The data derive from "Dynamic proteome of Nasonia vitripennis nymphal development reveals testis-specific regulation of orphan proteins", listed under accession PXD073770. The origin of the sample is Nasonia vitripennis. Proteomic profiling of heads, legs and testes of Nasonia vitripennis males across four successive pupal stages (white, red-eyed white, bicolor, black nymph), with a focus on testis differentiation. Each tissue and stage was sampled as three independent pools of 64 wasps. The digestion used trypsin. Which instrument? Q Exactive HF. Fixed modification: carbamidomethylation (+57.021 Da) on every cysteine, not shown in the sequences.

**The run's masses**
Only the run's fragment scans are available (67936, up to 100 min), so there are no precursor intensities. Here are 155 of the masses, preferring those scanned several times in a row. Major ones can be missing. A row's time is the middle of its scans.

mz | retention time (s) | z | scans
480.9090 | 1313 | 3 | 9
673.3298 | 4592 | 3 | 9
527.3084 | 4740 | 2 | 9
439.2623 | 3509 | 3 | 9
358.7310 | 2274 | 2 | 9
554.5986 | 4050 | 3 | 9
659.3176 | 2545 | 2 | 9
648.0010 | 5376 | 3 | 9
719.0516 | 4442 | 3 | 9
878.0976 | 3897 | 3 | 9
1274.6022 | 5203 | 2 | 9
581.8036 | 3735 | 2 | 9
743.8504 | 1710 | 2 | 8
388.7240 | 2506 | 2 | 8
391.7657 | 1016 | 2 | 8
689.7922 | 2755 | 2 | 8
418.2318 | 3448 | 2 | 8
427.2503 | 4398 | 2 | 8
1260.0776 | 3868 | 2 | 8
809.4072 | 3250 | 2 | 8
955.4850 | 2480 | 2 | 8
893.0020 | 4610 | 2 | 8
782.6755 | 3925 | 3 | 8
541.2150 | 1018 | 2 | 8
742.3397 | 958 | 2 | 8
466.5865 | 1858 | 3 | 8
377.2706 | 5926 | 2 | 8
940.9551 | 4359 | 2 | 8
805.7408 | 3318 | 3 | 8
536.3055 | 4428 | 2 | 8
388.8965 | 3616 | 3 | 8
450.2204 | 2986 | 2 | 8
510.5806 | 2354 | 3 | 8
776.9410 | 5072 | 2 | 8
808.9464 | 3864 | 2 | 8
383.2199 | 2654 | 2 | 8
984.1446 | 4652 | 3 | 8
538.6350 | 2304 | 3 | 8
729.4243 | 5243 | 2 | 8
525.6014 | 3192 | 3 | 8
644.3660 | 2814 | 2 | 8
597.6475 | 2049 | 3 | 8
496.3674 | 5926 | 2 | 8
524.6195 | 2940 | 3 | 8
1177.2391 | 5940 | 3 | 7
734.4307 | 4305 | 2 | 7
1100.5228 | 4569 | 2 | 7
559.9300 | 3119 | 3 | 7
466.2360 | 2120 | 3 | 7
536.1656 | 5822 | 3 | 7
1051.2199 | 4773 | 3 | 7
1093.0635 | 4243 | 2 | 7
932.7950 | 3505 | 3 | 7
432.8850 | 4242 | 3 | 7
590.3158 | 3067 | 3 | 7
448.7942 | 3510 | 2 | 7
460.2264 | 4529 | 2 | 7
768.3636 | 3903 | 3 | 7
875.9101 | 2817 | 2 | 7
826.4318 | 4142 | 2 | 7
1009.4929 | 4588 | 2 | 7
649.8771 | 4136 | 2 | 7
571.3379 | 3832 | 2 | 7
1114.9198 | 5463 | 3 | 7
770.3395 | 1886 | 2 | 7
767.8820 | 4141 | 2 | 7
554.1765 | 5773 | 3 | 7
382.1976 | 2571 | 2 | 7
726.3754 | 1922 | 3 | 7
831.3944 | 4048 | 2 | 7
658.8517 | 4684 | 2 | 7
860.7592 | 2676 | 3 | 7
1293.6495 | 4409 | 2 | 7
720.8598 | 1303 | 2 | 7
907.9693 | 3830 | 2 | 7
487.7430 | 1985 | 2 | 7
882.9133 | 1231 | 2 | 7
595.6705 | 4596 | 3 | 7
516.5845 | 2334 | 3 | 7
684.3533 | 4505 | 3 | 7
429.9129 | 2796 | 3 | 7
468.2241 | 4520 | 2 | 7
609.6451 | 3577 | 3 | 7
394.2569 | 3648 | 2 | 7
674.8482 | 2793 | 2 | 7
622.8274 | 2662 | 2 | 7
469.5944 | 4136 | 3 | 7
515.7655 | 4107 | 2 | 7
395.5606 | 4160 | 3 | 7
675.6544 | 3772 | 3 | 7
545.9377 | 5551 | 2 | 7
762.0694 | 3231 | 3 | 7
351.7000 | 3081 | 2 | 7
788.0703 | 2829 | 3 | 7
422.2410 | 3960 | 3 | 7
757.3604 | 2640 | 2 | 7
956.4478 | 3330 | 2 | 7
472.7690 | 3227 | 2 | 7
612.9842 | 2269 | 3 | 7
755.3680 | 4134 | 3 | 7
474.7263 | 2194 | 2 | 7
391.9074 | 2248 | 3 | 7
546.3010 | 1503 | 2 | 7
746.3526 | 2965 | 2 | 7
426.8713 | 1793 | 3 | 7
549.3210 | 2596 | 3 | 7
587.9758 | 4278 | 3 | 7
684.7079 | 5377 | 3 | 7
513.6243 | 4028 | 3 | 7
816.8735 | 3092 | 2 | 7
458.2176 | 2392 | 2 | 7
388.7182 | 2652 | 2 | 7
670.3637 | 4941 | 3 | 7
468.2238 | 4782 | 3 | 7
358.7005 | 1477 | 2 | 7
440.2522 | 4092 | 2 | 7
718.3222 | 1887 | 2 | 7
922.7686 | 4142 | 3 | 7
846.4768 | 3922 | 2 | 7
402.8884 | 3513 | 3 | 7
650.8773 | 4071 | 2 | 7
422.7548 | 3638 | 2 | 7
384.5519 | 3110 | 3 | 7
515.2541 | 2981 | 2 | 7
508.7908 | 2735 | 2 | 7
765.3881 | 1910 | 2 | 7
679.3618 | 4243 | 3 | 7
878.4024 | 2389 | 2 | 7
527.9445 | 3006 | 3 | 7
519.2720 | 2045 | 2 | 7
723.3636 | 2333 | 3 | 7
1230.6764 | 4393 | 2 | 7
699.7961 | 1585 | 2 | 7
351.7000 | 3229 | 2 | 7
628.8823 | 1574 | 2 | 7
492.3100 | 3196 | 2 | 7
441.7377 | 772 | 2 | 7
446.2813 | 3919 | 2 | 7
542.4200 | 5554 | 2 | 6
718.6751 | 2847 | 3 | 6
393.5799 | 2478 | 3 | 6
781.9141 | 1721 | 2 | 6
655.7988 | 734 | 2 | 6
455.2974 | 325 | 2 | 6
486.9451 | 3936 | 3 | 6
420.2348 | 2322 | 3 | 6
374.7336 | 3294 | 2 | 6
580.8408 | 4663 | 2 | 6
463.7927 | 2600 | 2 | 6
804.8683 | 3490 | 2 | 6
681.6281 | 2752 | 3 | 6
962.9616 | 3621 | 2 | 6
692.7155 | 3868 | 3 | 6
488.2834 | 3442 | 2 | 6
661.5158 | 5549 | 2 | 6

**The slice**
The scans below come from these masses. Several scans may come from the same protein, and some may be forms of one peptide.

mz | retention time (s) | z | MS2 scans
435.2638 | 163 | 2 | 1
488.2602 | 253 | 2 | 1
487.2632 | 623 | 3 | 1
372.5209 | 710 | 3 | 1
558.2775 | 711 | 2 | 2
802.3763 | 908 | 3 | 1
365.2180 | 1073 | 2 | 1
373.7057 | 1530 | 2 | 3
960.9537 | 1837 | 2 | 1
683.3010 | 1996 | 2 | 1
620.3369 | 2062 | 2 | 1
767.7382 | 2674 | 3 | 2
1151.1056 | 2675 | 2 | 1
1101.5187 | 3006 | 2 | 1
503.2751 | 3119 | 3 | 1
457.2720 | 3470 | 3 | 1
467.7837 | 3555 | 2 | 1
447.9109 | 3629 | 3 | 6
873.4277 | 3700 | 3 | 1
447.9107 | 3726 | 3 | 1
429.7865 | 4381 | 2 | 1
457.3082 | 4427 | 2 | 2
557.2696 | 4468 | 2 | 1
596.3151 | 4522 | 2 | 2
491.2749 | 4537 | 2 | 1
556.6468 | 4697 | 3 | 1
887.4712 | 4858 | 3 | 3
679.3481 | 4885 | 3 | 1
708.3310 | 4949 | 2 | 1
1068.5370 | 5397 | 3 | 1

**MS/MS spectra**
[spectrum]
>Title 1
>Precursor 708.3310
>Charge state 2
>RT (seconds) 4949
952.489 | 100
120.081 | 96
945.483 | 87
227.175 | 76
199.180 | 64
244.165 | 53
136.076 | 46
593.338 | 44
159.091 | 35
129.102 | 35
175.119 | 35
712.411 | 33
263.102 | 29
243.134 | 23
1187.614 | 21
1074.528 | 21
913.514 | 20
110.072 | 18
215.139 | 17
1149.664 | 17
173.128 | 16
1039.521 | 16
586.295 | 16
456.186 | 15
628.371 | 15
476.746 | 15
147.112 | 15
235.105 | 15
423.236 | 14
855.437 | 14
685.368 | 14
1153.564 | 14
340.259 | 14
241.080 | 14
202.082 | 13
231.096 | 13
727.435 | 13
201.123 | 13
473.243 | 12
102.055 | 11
Peak identities:
mz,ion
120.08,imm. F
175.12,y1
235.11,a2
263.10,b2
423.24,y3
476.75,y8++
593.34,y5
855.44,y7
952.49,y8
1039.52,y9
1153.56,y10
Peptide: FDNSPFDGLFTR (very strong)
From: Icarapin-like protein (A0A7M7Q3B6)
Apparently also in the isolation window: LLLEPYVYTFR (2+, m/z 707.39): b2 227.18, b3 340.26, y4 586.30, y5 685.37, y7 945.48, y8 1074.53, y9 1187.61

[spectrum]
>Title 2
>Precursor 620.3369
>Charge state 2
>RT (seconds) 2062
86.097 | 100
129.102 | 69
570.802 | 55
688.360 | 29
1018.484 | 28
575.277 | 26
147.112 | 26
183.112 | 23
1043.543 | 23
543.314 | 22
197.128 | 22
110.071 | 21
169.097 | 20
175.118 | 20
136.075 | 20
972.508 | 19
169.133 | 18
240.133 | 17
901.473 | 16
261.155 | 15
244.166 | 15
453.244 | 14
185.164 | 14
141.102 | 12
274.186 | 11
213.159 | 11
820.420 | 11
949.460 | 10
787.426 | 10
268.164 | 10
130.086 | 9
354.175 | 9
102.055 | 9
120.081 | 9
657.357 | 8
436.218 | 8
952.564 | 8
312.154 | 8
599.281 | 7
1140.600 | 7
Peak identities:
mz,ion
86.10,imm. L/I
102.06,imm. E
129.10,y1-H2O
130.09,y1-NH3
141.10,internal PA-CO
147.11,y1
169.10,internal PA
169.13,a2
185.16,internal VL-CO
197.13,b2
213.16,internal VL
240.13,internal PAA
261.16,y2
268.16,b3
354.18,internal PAAN
436.22,b5-NH3
453.24,b5
570.80,y11++
575.28,y5
688.36,y6
787.43,y7
901.47,y8
972.51,y9
1043.54,y10
1140.60,y11
Peptide: VPAANVLGQENK (very strong)
From: Isovaleryl-CoA dehydrogenase, mitochondrial (100123480, A0A7M7GC17)

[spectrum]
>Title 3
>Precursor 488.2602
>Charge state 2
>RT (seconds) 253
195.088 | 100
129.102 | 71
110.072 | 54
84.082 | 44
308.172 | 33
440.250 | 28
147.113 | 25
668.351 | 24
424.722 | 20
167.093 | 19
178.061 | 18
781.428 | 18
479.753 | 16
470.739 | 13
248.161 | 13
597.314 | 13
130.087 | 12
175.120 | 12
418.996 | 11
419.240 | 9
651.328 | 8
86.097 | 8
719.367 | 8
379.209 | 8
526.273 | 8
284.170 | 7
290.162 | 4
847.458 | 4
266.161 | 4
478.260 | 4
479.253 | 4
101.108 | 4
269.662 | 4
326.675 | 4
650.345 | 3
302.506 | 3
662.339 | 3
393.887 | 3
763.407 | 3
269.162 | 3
Peak identities:
mz,ion
84.08,imm. K-NH3
86.10,imm. L/I
101.11,imm. K
110.07,imm. H
129.10,y1-H2O
130.09,y1-NH3
147.11,y1
167.09,a2
195.09,b2
266.16,y2-H2O
284.17,y2
290.16,b3-H2O
308.17,b3
379.21,b4
479.25,p-H2O++
479.75,p-NH3++
526.27,y5
597.31,y6
651.33,y7-NH3
668.35,y7
781.43,y8
Peptide: GHLAAAGNHK (very strong)
From: Endonuclease (100120468, A0A7M7Q263)

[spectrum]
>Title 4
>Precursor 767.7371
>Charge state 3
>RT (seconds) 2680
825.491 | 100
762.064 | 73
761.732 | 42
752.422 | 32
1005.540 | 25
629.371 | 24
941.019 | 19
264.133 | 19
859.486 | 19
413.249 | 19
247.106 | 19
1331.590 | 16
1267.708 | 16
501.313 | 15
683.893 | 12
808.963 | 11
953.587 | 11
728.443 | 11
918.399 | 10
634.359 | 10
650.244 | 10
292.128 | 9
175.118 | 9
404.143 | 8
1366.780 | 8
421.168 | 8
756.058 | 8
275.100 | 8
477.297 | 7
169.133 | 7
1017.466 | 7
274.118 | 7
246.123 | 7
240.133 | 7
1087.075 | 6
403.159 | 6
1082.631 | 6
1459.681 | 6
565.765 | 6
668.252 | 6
Peak identities:
mz,ion
175.12,y1
264.13,a2
274.12,b2-H2O
275.10,b2-NH3
292.13,b2
403.16,b3-H2O
404.14,b3-NH3
413.25,y8++
421.17,b3
477.30,y9++
501.31,y5
565.77,b9-H2O++
629.37,y6
634.36,y12++
668.25,b5-NH3
683.89,y13++
728.44,y7
752.42,y14++
761.73,p-H2O+++
762.06,p-NH3+++
808.96,y15++
825.49,y8
859.49,y16++
918.40,b7-NH3
941.02,y17++
953.59,y9
1005.54,y18++
1017.47,b8-NH3
1082.63,y10
1087.08,y19++
1267.71,y12
1331.59,b11-NH3
1366.78,y13
1459.68,b12-NH3
Peptide: QYEYTIHVNAEKPVQGAVVR (very strong)
From: Uncharacterized protein (A0A7M7PXX6)

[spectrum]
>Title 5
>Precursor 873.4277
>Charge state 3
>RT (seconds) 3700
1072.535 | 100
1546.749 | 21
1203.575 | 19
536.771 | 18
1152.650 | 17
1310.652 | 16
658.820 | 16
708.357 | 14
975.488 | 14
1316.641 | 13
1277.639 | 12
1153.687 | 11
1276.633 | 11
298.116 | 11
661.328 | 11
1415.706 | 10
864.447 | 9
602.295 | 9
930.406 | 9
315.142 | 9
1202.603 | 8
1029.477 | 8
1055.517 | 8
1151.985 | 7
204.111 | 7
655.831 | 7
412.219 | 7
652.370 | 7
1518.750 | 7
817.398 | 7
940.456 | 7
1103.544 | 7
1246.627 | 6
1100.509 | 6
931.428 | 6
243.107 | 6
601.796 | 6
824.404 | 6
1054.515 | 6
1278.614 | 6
Peak identities:
mz,ion
315.14,internal QW
412.22,internal PTGGV
536.77,y10++
601.80,b10++
602.30,y11++
658.82,b11++
661.33,y5
708.36,b12++
824.40,y22+++
931.43,b7
975.49,y9
1054.52,y10-H2O
1055.52,y10-NH3
1072.54,y10
1202.60,b10
1203.58,y11
1316.64,b11
1415.71,b12
1518.75,a13
1546.75,b13
Peptide: FTQWDRPTVANVMPTGGVTQEQR (strong)
From: E3 ubiquitin-protein ligase (A0A7M7Q6U0)
Apparently also in the isolation window: GANQTLATEDGFTPLAVAM(+15.99)QQGHDK (3+, m/z 872.75): b3 243.11, y8 930.41, y9 1029.48, y10 1100.51, y12 1310.65

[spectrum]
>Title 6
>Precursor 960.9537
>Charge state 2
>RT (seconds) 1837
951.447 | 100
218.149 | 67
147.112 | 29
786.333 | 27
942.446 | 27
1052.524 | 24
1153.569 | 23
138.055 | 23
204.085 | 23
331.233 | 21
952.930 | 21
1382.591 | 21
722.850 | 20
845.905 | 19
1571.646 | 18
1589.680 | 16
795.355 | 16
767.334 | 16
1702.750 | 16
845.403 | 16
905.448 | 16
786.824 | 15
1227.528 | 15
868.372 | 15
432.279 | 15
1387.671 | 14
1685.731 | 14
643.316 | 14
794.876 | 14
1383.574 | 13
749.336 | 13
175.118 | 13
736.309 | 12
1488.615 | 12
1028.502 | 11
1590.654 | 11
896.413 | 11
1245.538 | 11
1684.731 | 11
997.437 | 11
Peak identities:
mz,ion
147.11,y1
218.15,y2
331.23,y3
432.28,y4
722.85,y13++
736.31,b14-NH3++
767.33,b8
786.33,b15-H2O++
786.82,b15-NH3++
794.88,y15++
845.40,y16++
845.91,y16++ 13C
868.37,b9
905.45,y8
951.45,p-H2O++
997.44,b10-H2O
1052.52,y9
1153.57,y10
1227.53,b12-H2O
1245.54,b12
1387.67,y12
1488.62,b14
1571.65,b15-H2O
1589.68,b15
1684.73,b16-H2O
1685.73,b16-NH3
1702.75,b16
Peptide: ETTGSGPHTFTENETIAK with an M+1 precursor (very strong)
From: Vacuolar protein sorting-associated protein 26 (A0A7M7T6N9)

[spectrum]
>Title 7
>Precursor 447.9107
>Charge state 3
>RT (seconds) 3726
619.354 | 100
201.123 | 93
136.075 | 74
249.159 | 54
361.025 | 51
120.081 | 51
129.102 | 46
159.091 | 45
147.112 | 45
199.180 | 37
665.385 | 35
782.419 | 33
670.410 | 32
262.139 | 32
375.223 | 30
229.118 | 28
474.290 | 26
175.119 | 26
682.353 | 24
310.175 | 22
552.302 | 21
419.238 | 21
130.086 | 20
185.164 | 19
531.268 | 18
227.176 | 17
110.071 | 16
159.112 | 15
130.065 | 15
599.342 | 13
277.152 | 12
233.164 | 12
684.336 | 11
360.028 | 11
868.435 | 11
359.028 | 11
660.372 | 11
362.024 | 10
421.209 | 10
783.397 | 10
Peak identities:
mz,ion
129.10,y1-H2O
130.09,y1-NH3
136.08,imm. Y
147.11,y1
201.12,y4-NH3++
599.34,y10++
Peptide: GSVKM(+15.99)EYLASIK (weak)
From: Uncharacterized protein (100123424, A0A7M7G8G8), if the peptide is right

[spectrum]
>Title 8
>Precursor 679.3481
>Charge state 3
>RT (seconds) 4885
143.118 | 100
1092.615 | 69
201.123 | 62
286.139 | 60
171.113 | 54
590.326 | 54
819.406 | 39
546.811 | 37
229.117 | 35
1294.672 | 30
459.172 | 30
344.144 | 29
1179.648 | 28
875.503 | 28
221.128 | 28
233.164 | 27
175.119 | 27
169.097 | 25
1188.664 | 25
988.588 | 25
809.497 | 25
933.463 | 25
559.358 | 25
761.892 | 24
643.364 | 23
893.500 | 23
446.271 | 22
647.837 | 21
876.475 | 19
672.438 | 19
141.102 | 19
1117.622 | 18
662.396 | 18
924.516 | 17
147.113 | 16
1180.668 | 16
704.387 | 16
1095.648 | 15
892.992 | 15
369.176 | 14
Peak identities:
mz,ion
141.10,internal PA-CO
143.12,a2
169.10,internal PA
171.11,b2
175.12,y1
201.12,internal DL-CO
229.12,internal DL
286.14,b3
344.14,internal DLD
446.27,y4
459.17,internal DLDD
546.81,y10++
559.36,y5
590.33,y11++
647.84,y12++
672.44,y6
704.39,y13++
761.89,y14++
809.50,y7
819.41,y15++
924.52,y8
933.46,y17++
1092.62,y10
1179.65,y11
1294.67,y12
Peptide: AVDLDDLDSPADHLLTGLR (very strong)
From: Uncharacterized protein (A0A7M7GG30)

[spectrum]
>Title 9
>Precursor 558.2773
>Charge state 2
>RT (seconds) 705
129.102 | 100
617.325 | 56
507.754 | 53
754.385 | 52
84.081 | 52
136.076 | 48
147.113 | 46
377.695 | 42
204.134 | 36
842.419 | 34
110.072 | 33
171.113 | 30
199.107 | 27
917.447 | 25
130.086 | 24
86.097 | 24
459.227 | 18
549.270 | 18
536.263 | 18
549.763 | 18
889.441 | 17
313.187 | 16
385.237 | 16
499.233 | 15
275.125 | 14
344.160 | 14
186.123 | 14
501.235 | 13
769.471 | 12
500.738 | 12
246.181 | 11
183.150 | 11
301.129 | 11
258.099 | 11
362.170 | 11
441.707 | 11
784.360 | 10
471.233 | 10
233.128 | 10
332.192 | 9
Peak identities:
mz,ion
84.08,imm. K-NH3
110.07,imm. H
129.10,y1-H2O
130.09,y1-NH3
136.08,imm. Y
147.11,y1
171.11,a2
186.12,y2-H2O
199.11,b2
204.13,y2
301.13,internal YH
332.19,y3
344.16,b3-H2O
362.17,b3
377.70,y7++
459.23,y8++
471.23,a4
499.23,b4
507.75,y9++
549.27,p-H2O++
549.76,p-NH3++
617.33,y6
754.39,y7
784.36,b7
917.45,y8
Peptide: TPYHGVEQGK (very strong)
From: Uncharacterized protein (A0A7M7PXX6)

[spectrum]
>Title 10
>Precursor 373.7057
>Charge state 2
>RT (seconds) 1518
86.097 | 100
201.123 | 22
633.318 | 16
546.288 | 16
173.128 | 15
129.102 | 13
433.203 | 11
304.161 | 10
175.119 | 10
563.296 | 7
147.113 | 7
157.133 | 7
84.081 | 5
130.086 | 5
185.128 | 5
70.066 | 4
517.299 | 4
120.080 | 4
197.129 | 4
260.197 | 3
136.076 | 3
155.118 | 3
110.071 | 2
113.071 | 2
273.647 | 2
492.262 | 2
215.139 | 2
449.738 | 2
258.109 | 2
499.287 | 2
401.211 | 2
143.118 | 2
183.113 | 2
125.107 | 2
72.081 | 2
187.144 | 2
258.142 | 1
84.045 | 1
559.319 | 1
Peak identities: none made
Peptide: no reliable match

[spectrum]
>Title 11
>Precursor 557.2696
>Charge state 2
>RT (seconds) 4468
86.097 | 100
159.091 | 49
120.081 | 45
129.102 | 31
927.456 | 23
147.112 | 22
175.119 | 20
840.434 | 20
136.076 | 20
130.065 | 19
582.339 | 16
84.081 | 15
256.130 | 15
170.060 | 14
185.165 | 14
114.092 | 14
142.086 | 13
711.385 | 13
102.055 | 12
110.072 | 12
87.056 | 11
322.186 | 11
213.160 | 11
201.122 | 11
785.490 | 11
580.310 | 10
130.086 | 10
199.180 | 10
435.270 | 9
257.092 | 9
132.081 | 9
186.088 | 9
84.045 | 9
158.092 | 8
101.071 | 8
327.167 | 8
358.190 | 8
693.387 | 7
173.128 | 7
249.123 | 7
Peak identities:
mz,ion
84.05,imm. E-H2O
86.10,imm. L/I
102.06,imm. E
120.08,imm. F
158.09,y1-NH3
159.09,imm. W
175.12,y1
322.19,y2
435.27,y3
582.34,y4
711.39,y5
927.46,y7
Peptide: WSEEFIFR (very strong)
From: E3 ubiquitin-protein ligase (A0A7M7Q6U0)

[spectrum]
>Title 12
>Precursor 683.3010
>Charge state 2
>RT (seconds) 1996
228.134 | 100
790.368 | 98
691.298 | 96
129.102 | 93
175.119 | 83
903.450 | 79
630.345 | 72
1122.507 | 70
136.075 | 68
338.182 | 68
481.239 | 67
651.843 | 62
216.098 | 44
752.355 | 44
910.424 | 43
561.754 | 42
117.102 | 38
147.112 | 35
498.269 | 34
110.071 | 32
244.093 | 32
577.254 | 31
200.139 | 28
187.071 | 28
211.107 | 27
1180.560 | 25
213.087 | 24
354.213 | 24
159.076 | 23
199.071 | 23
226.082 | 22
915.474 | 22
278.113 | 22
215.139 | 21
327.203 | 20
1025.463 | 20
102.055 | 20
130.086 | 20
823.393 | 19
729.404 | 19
Peak identities:
mz,ion
102.06,imm. E
136.08,imm. Y
175.12,y1
216.10,a2
226.08,b2-H2O
244.09,b2
338.18,y2
561.75,y10++
752.36,y6
823.39,y7
910.42,y8
1122.51,y10
Peptide: NEPDSAGEIDYR (very strong)
From: Putative hydroxypyruvate isomerase (100117959, A0A7M7G975)
Apparently also in the isolation window: GEGGYLVNSEGER (2+, m/z 683.81): b2 187.07, y5 577.25, y6 691.30, b8 790.37, y8 903.45, y11 1180.56

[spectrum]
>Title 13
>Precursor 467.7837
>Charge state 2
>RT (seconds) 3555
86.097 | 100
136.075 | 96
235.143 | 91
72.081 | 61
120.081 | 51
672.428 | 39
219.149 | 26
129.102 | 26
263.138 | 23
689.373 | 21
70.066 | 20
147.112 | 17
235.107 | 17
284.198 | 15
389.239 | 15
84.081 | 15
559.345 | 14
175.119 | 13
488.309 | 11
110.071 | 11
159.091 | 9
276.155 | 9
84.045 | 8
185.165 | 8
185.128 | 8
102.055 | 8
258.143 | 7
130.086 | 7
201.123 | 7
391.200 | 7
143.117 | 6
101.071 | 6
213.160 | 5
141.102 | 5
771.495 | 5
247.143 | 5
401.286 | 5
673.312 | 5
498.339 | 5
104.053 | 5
Peak identities:
mz,ion
72.08,imm. V
84.05,imm. E-H2O
84.08,imm. K-NH3
86.10,imm. L/I
102.06,imm. E
129.10,y1-H2O
130.09,y1-NH3
136.08,imm. Y
147.11,y1
185.13,internal LA
185.17,internal VL-CO
213.16,internal VL
235.14,a2
258.14,y2-H2O
263.14,b2
276.16,y2
284.20,internal VLA
389.24,y3
488.31,y4
559.35,y5
672.43,y6
771.50,y7
Peptide: YVLAVLEK (very strong)
From: Putative hydroxypyruvate isomerase (100117959, A0A7M7G975)

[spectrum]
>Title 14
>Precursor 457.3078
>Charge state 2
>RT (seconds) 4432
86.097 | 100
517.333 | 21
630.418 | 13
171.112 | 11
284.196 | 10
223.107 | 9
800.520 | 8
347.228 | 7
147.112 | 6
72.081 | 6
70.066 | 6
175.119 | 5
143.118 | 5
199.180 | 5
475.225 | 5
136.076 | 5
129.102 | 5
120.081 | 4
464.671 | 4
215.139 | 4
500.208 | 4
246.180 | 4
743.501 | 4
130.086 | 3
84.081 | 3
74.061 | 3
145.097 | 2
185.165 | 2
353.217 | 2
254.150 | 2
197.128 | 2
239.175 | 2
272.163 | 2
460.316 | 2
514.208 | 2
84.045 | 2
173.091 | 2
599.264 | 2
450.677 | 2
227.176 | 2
Peak identities:
mz,ion
72.08,imm. V
74.06,imm. T
84.08,imm. K-NH3
86.10,imm. L/I
129.10,y1-H2O
130.09,y1-NH3
143.12,a2
147.11,y1
171.11,b2
197.13,internal IT-H2O
199.18,internal LL-CO
215.14,internal IT
227.18,internal LL
246.18,y2
284.20,b3
347.23,y3
460.32,y4
517.33,y5
630.42,y6
743.50,y7
800.52,y8
Peptide: LGLLGITVK (very strong)
From: Isovaleryl-CoA dehydrogenase, mitochondrial (100123480, A0A7M7GC17)

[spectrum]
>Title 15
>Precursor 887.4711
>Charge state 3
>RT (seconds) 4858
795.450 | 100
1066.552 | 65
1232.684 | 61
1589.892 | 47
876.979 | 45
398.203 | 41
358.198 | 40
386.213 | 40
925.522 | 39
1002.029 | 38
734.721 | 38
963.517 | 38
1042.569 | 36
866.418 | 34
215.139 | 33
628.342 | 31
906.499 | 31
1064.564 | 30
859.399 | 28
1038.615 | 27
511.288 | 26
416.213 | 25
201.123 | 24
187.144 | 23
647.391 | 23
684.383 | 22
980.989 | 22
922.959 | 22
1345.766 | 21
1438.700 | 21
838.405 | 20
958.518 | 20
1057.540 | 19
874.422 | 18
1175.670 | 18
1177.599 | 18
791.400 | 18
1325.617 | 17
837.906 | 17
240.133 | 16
Peak identities:
mz,ion
187.14,a2
201.12,internal SI
215.14,b2
386.21,y3
398.20,b4-H2O
416.21,b4
511.29,b5-H2O
684.38,y6
795.45,y14++
876.98,y15++
925.52,y8
958.52,y16++
1002.03,y17++
1038.62,y9
1057.54,y18-H2O++
1066.55,y18++
1175.67,y10
1177.60,b21-H2O++
1232.68,y11
1345.77,y12
1589.89,y14
Peptide: ITNSIESYYPFIGHIQIAQVPNR (strong)
From: Putative hydroxypyruvate isomerase (100117959, A0A7M7G975)

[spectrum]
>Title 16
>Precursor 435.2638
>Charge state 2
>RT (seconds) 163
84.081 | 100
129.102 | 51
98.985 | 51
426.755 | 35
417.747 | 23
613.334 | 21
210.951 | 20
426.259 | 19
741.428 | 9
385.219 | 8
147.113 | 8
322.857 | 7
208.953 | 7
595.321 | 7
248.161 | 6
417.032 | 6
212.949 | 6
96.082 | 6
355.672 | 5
Peak identities:
mz,ion
84.08,imm. K-NH3
129.10,y1-H2O
147.11,y1
426.26,p-H2O++
426.76,p-NH3++
595.32,y5-H2O
613.33,y5
741.43,y6
Peptide: KKLESHK (moderate)
From: LNR domain-containing protein (A0A7M7QDQ9), if the peptide is right

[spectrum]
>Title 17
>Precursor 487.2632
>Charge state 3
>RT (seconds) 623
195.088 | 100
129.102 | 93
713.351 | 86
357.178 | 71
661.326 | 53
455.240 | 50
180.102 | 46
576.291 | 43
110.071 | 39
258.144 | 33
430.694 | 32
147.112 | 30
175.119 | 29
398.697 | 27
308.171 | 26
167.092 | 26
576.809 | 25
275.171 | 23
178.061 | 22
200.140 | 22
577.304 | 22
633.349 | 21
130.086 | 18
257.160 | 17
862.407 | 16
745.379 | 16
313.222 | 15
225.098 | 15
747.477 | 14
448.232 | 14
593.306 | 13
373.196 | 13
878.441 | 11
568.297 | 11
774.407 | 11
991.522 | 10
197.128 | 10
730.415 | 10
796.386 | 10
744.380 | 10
Against scan 3, the neutral mass is about 484.26 Da heavier. Shared peaks include scan 3's b2, b3 and y1.
Peak identities:
mz,ion
110.07,imm. H
129.10,y1-H2O
130.09,y1-NH3
147.11,y1
167.09,a2
195.09,b2
257.16,y2-H2O
258.14,y2-NH3
275.17,y2
308.17,b3
357.18,internal LDQ
568.30,y11-NH3++
576.81,y11++
593.31,b12++
633.35,y12++
Peptide: GHLAAAGNHKLDQK (strong)
From: Endonuclease (100120468, A0A7M7Q263)

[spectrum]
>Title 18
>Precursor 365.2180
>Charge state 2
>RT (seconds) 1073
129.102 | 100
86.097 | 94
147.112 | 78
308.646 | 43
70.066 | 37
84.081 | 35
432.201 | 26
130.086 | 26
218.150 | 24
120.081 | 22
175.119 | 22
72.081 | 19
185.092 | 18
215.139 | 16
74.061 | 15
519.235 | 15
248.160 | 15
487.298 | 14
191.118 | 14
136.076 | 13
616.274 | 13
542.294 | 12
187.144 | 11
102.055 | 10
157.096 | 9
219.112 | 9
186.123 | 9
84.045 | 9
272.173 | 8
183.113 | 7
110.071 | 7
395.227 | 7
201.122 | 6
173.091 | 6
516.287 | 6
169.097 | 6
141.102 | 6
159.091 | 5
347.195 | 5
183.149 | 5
Peak identities: none made
Peptide: no confident match

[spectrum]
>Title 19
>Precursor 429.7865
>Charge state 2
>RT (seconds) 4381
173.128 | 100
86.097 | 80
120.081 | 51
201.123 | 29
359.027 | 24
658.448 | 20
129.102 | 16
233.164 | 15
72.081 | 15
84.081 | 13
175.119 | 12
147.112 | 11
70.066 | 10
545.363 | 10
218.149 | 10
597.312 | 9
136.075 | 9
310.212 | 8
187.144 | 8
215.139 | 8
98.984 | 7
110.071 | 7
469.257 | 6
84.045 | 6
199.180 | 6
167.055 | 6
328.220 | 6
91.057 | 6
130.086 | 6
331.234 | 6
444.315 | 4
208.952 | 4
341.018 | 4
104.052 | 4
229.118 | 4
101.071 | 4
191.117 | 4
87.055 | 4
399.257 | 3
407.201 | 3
Peak identities:
mz,ion
84.08,imm. K-NH3
86.10,imm. L/I
129.10,y1-H2O
130.09,y1-NH3
147.11,y1
173.13,a2
187.14,internal LT-CO
201.12,b2
215.14,internal LT
218.15,y2
310.21,internal ILT-H2O
328.22,internal ILT
331.23,y3
399.26,internal TLLA
444.32,y4
545.36,y5
658.45,y6
Peptide: SILTLLAK (very strong)
From: Uncharacterized protein (A0A7M7GG30)

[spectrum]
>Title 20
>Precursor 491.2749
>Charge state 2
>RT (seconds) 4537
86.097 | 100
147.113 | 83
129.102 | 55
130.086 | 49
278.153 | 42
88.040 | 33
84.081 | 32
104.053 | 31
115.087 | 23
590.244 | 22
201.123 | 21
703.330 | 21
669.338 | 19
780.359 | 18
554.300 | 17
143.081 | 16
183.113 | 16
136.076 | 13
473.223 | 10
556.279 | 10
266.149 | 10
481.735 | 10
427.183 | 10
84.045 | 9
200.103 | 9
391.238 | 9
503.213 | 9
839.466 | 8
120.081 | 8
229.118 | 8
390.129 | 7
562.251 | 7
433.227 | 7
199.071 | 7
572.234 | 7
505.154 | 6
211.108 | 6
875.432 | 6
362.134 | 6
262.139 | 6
Peak identities:
mz,ion
84.08,imm. K-NH3
86.10,imm. L/I
88.04,imm. D
115.09,a2
120.08,imm. F
129.10,y1-H2O
130.09,y1-NH3
143.08,b2
147.11,y1
200.10,b3
262.14,y2
556.28,y4
839.47,y7
Peptide: AAGLLFFDK (very strong)
From: Endonuclease (100120468, A0A7M7Q263)

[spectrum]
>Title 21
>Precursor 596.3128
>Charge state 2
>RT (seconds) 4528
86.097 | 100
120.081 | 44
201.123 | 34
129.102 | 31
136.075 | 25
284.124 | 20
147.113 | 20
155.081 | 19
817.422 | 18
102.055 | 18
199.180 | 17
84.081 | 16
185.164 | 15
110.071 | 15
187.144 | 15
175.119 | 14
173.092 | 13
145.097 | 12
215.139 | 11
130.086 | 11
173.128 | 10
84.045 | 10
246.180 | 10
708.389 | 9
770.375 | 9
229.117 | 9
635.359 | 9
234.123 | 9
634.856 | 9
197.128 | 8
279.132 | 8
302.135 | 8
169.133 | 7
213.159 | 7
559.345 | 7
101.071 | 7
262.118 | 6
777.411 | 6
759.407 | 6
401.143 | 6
Peak identities:
mz,ion
84.05,imm. E-H2O
84.08,imm. K-NH3
86.10,imm. L/I
102.06,imm. E
129.10,y1-H2O
130.09,y1-NH3
145.10,a2
147.11,y1
155.08,b2-H2O
173.09,b2
Peptide: TADIKSEDGKK (weak)
From: Vacuolar protein sorting-associated protein 26 (A0A7M7T6N9), if the peptide is right

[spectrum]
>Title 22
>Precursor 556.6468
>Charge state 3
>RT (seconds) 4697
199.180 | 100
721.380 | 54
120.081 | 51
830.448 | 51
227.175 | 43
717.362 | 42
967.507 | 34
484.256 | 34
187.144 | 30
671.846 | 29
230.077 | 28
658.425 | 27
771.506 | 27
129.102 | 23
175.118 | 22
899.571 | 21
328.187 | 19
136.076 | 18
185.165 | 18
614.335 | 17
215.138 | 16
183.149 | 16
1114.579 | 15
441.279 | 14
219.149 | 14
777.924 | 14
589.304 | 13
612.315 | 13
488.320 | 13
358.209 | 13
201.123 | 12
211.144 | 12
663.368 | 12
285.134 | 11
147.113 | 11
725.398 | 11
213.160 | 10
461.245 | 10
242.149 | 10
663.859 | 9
Peak identities:
mz,ion
120.08,imm. F
175.12,y1
185.17,internal LV-CO
199.18,a2
213.16,internal LV
227.18,b2
242.15,internal LQ
285.13,internal FH
328.19,internal LVD
461.25,y4
484.26,y8++
589.30,y5
614.34,y10++
671.85,y11++
717.36,y6
721.38,y12++
777.92,y13++
830.45,y7
967.51,y8
1114.58,y9
Peptide: LLVDIFHLQQTQGR (very strong)
From: Putative hydroxypyruvate isomerase (100117959, A0A7M7G975)

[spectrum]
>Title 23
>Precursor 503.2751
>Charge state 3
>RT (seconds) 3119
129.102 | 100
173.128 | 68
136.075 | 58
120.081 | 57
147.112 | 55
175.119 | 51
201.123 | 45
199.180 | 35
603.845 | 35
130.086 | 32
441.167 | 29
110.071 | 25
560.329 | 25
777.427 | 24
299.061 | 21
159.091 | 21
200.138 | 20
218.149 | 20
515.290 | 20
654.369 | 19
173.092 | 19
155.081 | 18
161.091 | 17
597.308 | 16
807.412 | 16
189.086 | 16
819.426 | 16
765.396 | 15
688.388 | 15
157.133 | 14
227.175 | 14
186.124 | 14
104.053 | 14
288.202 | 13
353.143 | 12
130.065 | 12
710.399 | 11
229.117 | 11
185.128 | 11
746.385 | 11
Peak identities:
mz,ion
129.10,y1-H2O
130.09,y1-NH3
136.08,imm. Y
147.11,y1
173.09,a2
200.14,y2-H2O
201.12,y2-NH3
218.15,y2
560.33,y9++
603.85,y10++
654.37,y11++
Peptide: EATSILDRYQLAK (strong)
From: Putative hydroxypyruvate isomerase (100117959, A0A7M7G975)

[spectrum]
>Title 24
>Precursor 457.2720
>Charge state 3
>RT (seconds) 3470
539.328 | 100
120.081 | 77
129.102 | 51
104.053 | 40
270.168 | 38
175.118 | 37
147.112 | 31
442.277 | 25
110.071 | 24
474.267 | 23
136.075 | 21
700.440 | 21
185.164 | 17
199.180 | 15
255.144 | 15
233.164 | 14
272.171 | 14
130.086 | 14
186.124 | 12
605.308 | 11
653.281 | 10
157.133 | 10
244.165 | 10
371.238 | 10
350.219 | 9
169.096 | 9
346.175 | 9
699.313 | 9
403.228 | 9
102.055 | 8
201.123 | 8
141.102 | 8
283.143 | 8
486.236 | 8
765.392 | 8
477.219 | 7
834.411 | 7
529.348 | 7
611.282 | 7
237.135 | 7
Peak identities:
mz,ion
104.05,imm. M
120.08,imm. F
141.10,internal PA-CO
169.10,internal PA
175.12,y1
186.12,y3++
199.18,a2
255.14,y2-NH3
270.17,y5++
272.17,y2
346.18,internal PTF
371.24,y3
442.28,y4
474.27,internal KPTF
477.22,internal PTFM
539.33,y5
700.44,b6
Peptide: LLKPTFMPAVPR (very strong)
From: Long-chain-fatty-acid--CoA ligase (A0A7M7LJZ4)

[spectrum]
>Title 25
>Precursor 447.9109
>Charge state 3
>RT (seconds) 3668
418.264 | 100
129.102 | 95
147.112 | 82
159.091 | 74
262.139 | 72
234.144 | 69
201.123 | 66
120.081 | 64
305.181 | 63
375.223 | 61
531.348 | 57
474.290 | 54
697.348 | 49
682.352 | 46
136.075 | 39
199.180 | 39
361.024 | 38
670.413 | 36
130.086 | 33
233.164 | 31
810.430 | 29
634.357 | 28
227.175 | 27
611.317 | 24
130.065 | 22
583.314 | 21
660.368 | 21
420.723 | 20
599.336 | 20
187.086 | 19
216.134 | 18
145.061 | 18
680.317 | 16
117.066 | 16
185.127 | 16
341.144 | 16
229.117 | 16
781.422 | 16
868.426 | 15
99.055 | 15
Peak identities:
mz,ion
117.07,a2
129.10,y1-H2O
130.09,y1-NH3
136.08,imm. Y
145.06,b2
147.11,y1
201.12,y4-NH3++
216.13,a3
418.26,y4
531.35,y5
Peptide: GSVKM(+15.99)EYLASIK (strong)
From: Uncharacterized protein (100123424, A0A7M7G8G8)

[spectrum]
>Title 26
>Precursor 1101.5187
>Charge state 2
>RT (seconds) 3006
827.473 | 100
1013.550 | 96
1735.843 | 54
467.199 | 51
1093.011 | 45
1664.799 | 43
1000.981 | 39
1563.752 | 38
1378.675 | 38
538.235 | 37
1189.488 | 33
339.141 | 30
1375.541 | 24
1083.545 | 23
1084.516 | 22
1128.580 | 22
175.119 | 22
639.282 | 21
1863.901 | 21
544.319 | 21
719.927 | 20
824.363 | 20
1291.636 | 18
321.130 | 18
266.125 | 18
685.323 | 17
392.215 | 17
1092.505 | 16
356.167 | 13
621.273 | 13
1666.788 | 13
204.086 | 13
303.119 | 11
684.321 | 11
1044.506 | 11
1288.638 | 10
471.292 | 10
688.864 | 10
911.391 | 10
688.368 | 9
Peak identities:
mz,ion
175.12,y1
266.13,internal HQ
321.13,b3-H2O
339.14,b3
467.20,b4
538.24,b5
544.32,y4
621.27,b6-H2O
639.28,b6
824.36,b8
827.47,y7
911.39,b9
1000.98,y17++
1013.55,y8
1044.51,y18++
1092.51,p-H2O++
1093.01,p-NH3++
1128.58,y9
1189.49,b11
1291.64,y10
1378.68,y11
1563.75,y13
1664.80,y14
1735.84,y15
1863.90,y16
Peptide: NSHQATGQSYDWPSVQQIR (very strong)
From: Uncharacterized protein (A0A7M7PXX6)

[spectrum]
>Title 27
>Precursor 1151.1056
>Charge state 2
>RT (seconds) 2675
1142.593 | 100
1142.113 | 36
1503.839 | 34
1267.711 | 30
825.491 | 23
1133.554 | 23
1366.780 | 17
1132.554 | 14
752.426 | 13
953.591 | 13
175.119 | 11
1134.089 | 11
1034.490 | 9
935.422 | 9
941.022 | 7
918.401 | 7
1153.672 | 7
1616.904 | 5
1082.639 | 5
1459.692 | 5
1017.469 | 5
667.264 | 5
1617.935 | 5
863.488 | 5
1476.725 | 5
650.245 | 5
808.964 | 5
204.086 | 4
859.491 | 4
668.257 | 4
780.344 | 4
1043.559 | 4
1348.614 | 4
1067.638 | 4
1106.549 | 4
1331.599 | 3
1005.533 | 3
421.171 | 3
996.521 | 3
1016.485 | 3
The same neutral mass as scan 4, at another charge and at about the same time. Shared peaks include scan 4's y10, y12, y13, y14++, y15++, y16++, y17++ and y18++.
Peak identities:
mz,ion
175.12,y1
421.17,b3
667.26,b5-H2O
668.26,b5-NH3
752.43,y14++
808.96,y15++
825.49,y8
859.49,y16++
918.40,b7-NH3
935.42,b7
941.02,y17++
953.59,y9
1005.53,y18++
1016.49,b8-H2O
1017.47,b8-NH3
1034.49,b8
1082.64,y10
1142.11,p-H2O++
1142.59,p-NH3++
1153.67,y11
1267.71,y12
1331.60,b11-NH3
1348.61,b11
1366.78,y13
1459.69,b12-NH3
1476.73,b12
1503.84,y14
1616.90,y15
Peptide: QYEYTIHVNAEKPVQGAVVR (very strong)
From: Uncharacterized protein (A0A7M7PXX6)

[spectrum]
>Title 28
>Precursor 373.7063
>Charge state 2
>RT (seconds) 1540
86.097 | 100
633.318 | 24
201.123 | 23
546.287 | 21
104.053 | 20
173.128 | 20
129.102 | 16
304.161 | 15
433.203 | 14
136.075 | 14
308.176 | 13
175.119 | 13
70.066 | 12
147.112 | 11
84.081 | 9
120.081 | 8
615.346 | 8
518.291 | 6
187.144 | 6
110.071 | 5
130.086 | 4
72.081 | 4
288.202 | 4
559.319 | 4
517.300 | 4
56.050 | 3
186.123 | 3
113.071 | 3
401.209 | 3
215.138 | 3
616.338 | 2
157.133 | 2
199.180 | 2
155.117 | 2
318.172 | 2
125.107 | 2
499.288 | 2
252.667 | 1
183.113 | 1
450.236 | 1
Peak identities:
mz,ion
84.08,imm. K-NH3
86.10,imm. L/I
129.10,y1-H2O
130.09,y1-NH3
147.11,y1
173.13,a2
183.11,b2-H2O
201.12,b2
401.21,b4
546.29,y5
Peptide: SLEAAQK (very weak); else LSNDLGK (very weak)
The evidence is split between these peptides.
From: Protein DIS3 homolog (100114254, A0A7M7G3Q8), if the peptide is right

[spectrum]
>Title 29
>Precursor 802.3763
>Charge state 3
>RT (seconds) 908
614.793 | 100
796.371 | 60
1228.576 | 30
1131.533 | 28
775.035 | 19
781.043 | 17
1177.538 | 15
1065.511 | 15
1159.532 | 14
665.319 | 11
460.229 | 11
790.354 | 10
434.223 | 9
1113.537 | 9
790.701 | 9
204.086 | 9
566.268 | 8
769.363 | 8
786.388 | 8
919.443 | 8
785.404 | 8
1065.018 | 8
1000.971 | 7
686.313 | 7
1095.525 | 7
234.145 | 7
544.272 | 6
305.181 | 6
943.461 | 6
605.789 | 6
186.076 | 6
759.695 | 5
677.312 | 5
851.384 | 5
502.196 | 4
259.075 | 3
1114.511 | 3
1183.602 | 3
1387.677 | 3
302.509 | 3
Peak identities: none made
Peptide: not identified

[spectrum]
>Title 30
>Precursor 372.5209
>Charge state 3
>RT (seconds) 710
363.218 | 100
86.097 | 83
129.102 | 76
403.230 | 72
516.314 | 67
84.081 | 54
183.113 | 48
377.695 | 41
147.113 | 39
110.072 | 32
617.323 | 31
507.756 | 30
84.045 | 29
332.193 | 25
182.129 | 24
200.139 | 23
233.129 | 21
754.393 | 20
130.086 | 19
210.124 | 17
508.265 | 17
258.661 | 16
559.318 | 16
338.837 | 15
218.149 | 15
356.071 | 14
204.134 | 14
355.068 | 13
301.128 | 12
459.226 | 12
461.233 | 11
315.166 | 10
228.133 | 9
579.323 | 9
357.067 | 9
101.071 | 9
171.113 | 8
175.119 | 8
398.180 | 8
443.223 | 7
The same neutral mass as scan 9, in a different charge state and at about the same time. Recurring here: that scan's y1, y2, y3, y6, y7, y7++, y8++ and y9++.
Peak identities:
mz,ion
84.05,imm. E-H2O
84.08,imm. K-NH3
101.07,imm. Q
110.07,imm. H
129.10,y1-H2O
130.09,y1-NH3
147.11,y1
171.11,a2
204.13,y2
315.17,y3-NH3
332.19,y3
338.84,y9+++
377.70,y7++
398.18,internal PYH
443.22,y4-H2O
459.23,y8++
461.23,y4
507.76,y9++
617.32,y6
754.39,y7
Peptide: TPYHGVEQGK (very strong)
From: Uncharacterized protein (A0A7M7PXX6)

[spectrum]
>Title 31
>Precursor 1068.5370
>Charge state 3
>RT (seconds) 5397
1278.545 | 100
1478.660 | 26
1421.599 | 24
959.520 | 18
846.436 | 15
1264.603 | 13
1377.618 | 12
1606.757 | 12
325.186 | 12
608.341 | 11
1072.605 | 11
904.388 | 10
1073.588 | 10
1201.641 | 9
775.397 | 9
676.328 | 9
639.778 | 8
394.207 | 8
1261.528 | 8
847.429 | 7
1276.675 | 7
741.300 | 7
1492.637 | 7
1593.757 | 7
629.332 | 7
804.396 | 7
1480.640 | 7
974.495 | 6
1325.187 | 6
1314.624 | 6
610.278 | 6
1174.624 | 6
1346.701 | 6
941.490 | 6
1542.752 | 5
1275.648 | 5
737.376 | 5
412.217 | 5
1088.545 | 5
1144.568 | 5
Peak identities:
mz,ion
325.19,internal PIN
412.22,internal PINS
610.28,y5
639.78,y10++
676.33,b6
775.40,b7
846.44,b8
904.39,y7
959.52,b9
1072.61,b10
1201.64,b11
1261.53,y10-NH3
1278.55,y10
1377.62,y11
1478.66,y12
Peptide: FASEQIVALIEPINSITVPNYYMNDFSK (strong)
From: Putative hydroxypyruvate isomerase (100117959, A0A7M7G975)

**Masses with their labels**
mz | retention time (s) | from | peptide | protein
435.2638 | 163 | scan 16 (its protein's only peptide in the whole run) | KKLESHK (uncertain) | LNR domain-containing protein (A0A7M7QDQ9), if the peptide is right (rests on one peptide)
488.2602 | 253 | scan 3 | GHLAAAGNHK | Endonuclease (A0A7M7Q263)
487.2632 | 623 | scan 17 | GHLAAAGNHKLDQK | Endonuclease (A0A7M7Q263)
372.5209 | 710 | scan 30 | TPYHGVEQGK | Uncharacterized protein (A0A7M7PXX6)
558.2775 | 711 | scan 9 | TPYHGVEQGK | Uncharacterized protein (A0A7M7PXX6)
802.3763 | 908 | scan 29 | unknown | -
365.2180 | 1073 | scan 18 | unknown | -
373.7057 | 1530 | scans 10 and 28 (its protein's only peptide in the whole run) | SLEAAQK (only a guess) | Protein DIS3 homolog (A0A7M7G3Q8), if the peptide is right (rests on one peptide)
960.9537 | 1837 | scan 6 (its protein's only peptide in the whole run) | ETTGSGPHTFTENETIAK with an M+1 precursor | Vacuolar protein sorting-associated protein 26 (A0A7M7T6N9) (rests on one peptide)
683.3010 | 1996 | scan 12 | NEPDSAGEIDYR | Putative hydroxypyruvate isomerase (A0A7M7G975)
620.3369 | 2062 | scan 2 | VPAANVLGQENK | Isovaleryl-CoA dehydrogenase, mitochondrial (A0A7M7GC17)
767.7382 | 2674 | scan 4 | QYEYTIHVNAEKPVQGAVVR | Uncharacterized protein (A0A7M7PXX6)
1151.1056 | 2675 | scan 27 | QYEYTIHVNAEKPVQGAVVR | Uncharacterized protein (A0A7M7PXX6)
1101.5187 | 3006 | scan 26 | NSHQATGQSYDWPSVQQIR | Uncharacterized protein (A0A7M7PXX6)
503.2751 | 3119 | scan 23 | EATSILDRYQLAK | Putative hydroxypyruvate isomerase (A0A7M7G975)
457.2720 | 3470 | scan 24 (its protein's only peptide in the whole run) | LLKPTFMPAVPR | Long-chain-fatty-acid--CoA ligase (A0A7M7LJZ4) (rests on one peptide)
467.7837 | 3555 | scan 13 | YVLAVLEK | Putative hydroxypyruvate isomerase (A0A7M7G975)
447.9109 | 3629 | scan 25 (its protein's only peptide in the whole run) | GSVKM(+15.99)EYLASIK | Uncharacterized protein (A0A7M7G8G8) (rests on one peptide)
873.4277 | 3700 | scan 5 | FTQWDRPTVANVMPTGGVTQEQR | E3 ubiquitin-protein ligase (A0A7M7Q6U0)
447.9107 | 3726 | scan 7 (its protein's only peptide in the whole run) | GSVKM(+15.99)EYLASIK (uncertain) | Uncharacterized protein (A0A7M7G8G8), if the peptide is right (rests on one peptide)
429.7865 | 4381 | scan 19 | SILTLLAK | Uncharacterized protein (A0A7M7GG30)
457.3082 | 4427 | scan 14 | LGLLGITVK | Isovaleryl-CoA dehydrogenase, mitochondrial (A0A7M7GC17)
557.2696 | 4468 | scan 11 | WSEEFIFR | E3 ubiquitin-protein ligase (A0A7M7Q6U0)
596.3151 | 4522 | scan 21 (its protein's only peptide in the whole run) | TADIKSEDGKK (only a guess) | Vacuolar protein sorting-associated protein 26 (A0A7M7T6N9), if the peptide is right (rests on one peptide)
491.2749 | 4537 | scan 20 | AAGLLFFDK | Endonuclease (A0A7M7Q263)
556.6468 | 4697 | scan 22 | LLVDIFHLQQTQGR | Putative hydroxypyruvate isomerase (A0A7M7G975)
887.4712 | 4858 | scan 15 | ITNSIESYYPFIGHIQIAQVPNR | Putative hydroxypyruvate isomerase (A0A7M7G975)
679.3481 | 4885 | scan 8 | AVDLDDLDSPADHLLTGLR | Uncharacterized protein (A0A7M7GG30)
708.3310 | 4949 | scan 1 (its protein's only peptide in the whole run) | FDNSPFDGLFTR | Icarapin-like protein (A0A7M7Q3B6) (rests on one peptide)
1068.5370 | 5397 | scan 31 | FASEQIVALIEPINSITVPNYYMNDFSK | Putative hydroxypyruvate isomerase (A0A7M7G975)

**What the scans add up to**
- Scans 2 and 14: 2 peptides of Isovaleryl-CoA dehydrogenase, mitochondrial (100123480, A0A7M7GC17). These scans cover residues 87-95 and 260-271 of its 423 residues.
- Scans 3, 17 and 20: 3 peptides of Endonuclease (100120468, A0A7M7Q263). These scans cover residues 186-199 and 320-328 of its 342 residues.
- Scans 4, 9, 26, 27 and 30: 3 peptides of Uncharacterized protein (A0A7M7PXX6). These scans cover residues 523-542, 585-603 and 815-824 of its 937 residues.
- Scans 5 and 11: 2 peptides of E3 ubiquitin-protein ligase (A0A7M7Q6U0). These scans cover residues 114-121 and 264-286 of its 877 residues.
- Scans 8 and 19: 2 peptides of Uncharacterized protein (A0A7M7GG30). These scans cover residues 185-192 and 499-517 of its 682 residues.
- Scans 12, 13, 15, 22, 23 and 31: 6 peptides of Putative hydroxypyruvate isomerase (100117959, A0A7M7G975). These scans cover residues 16-28, 134-161 and 176-232 of its 264 residues.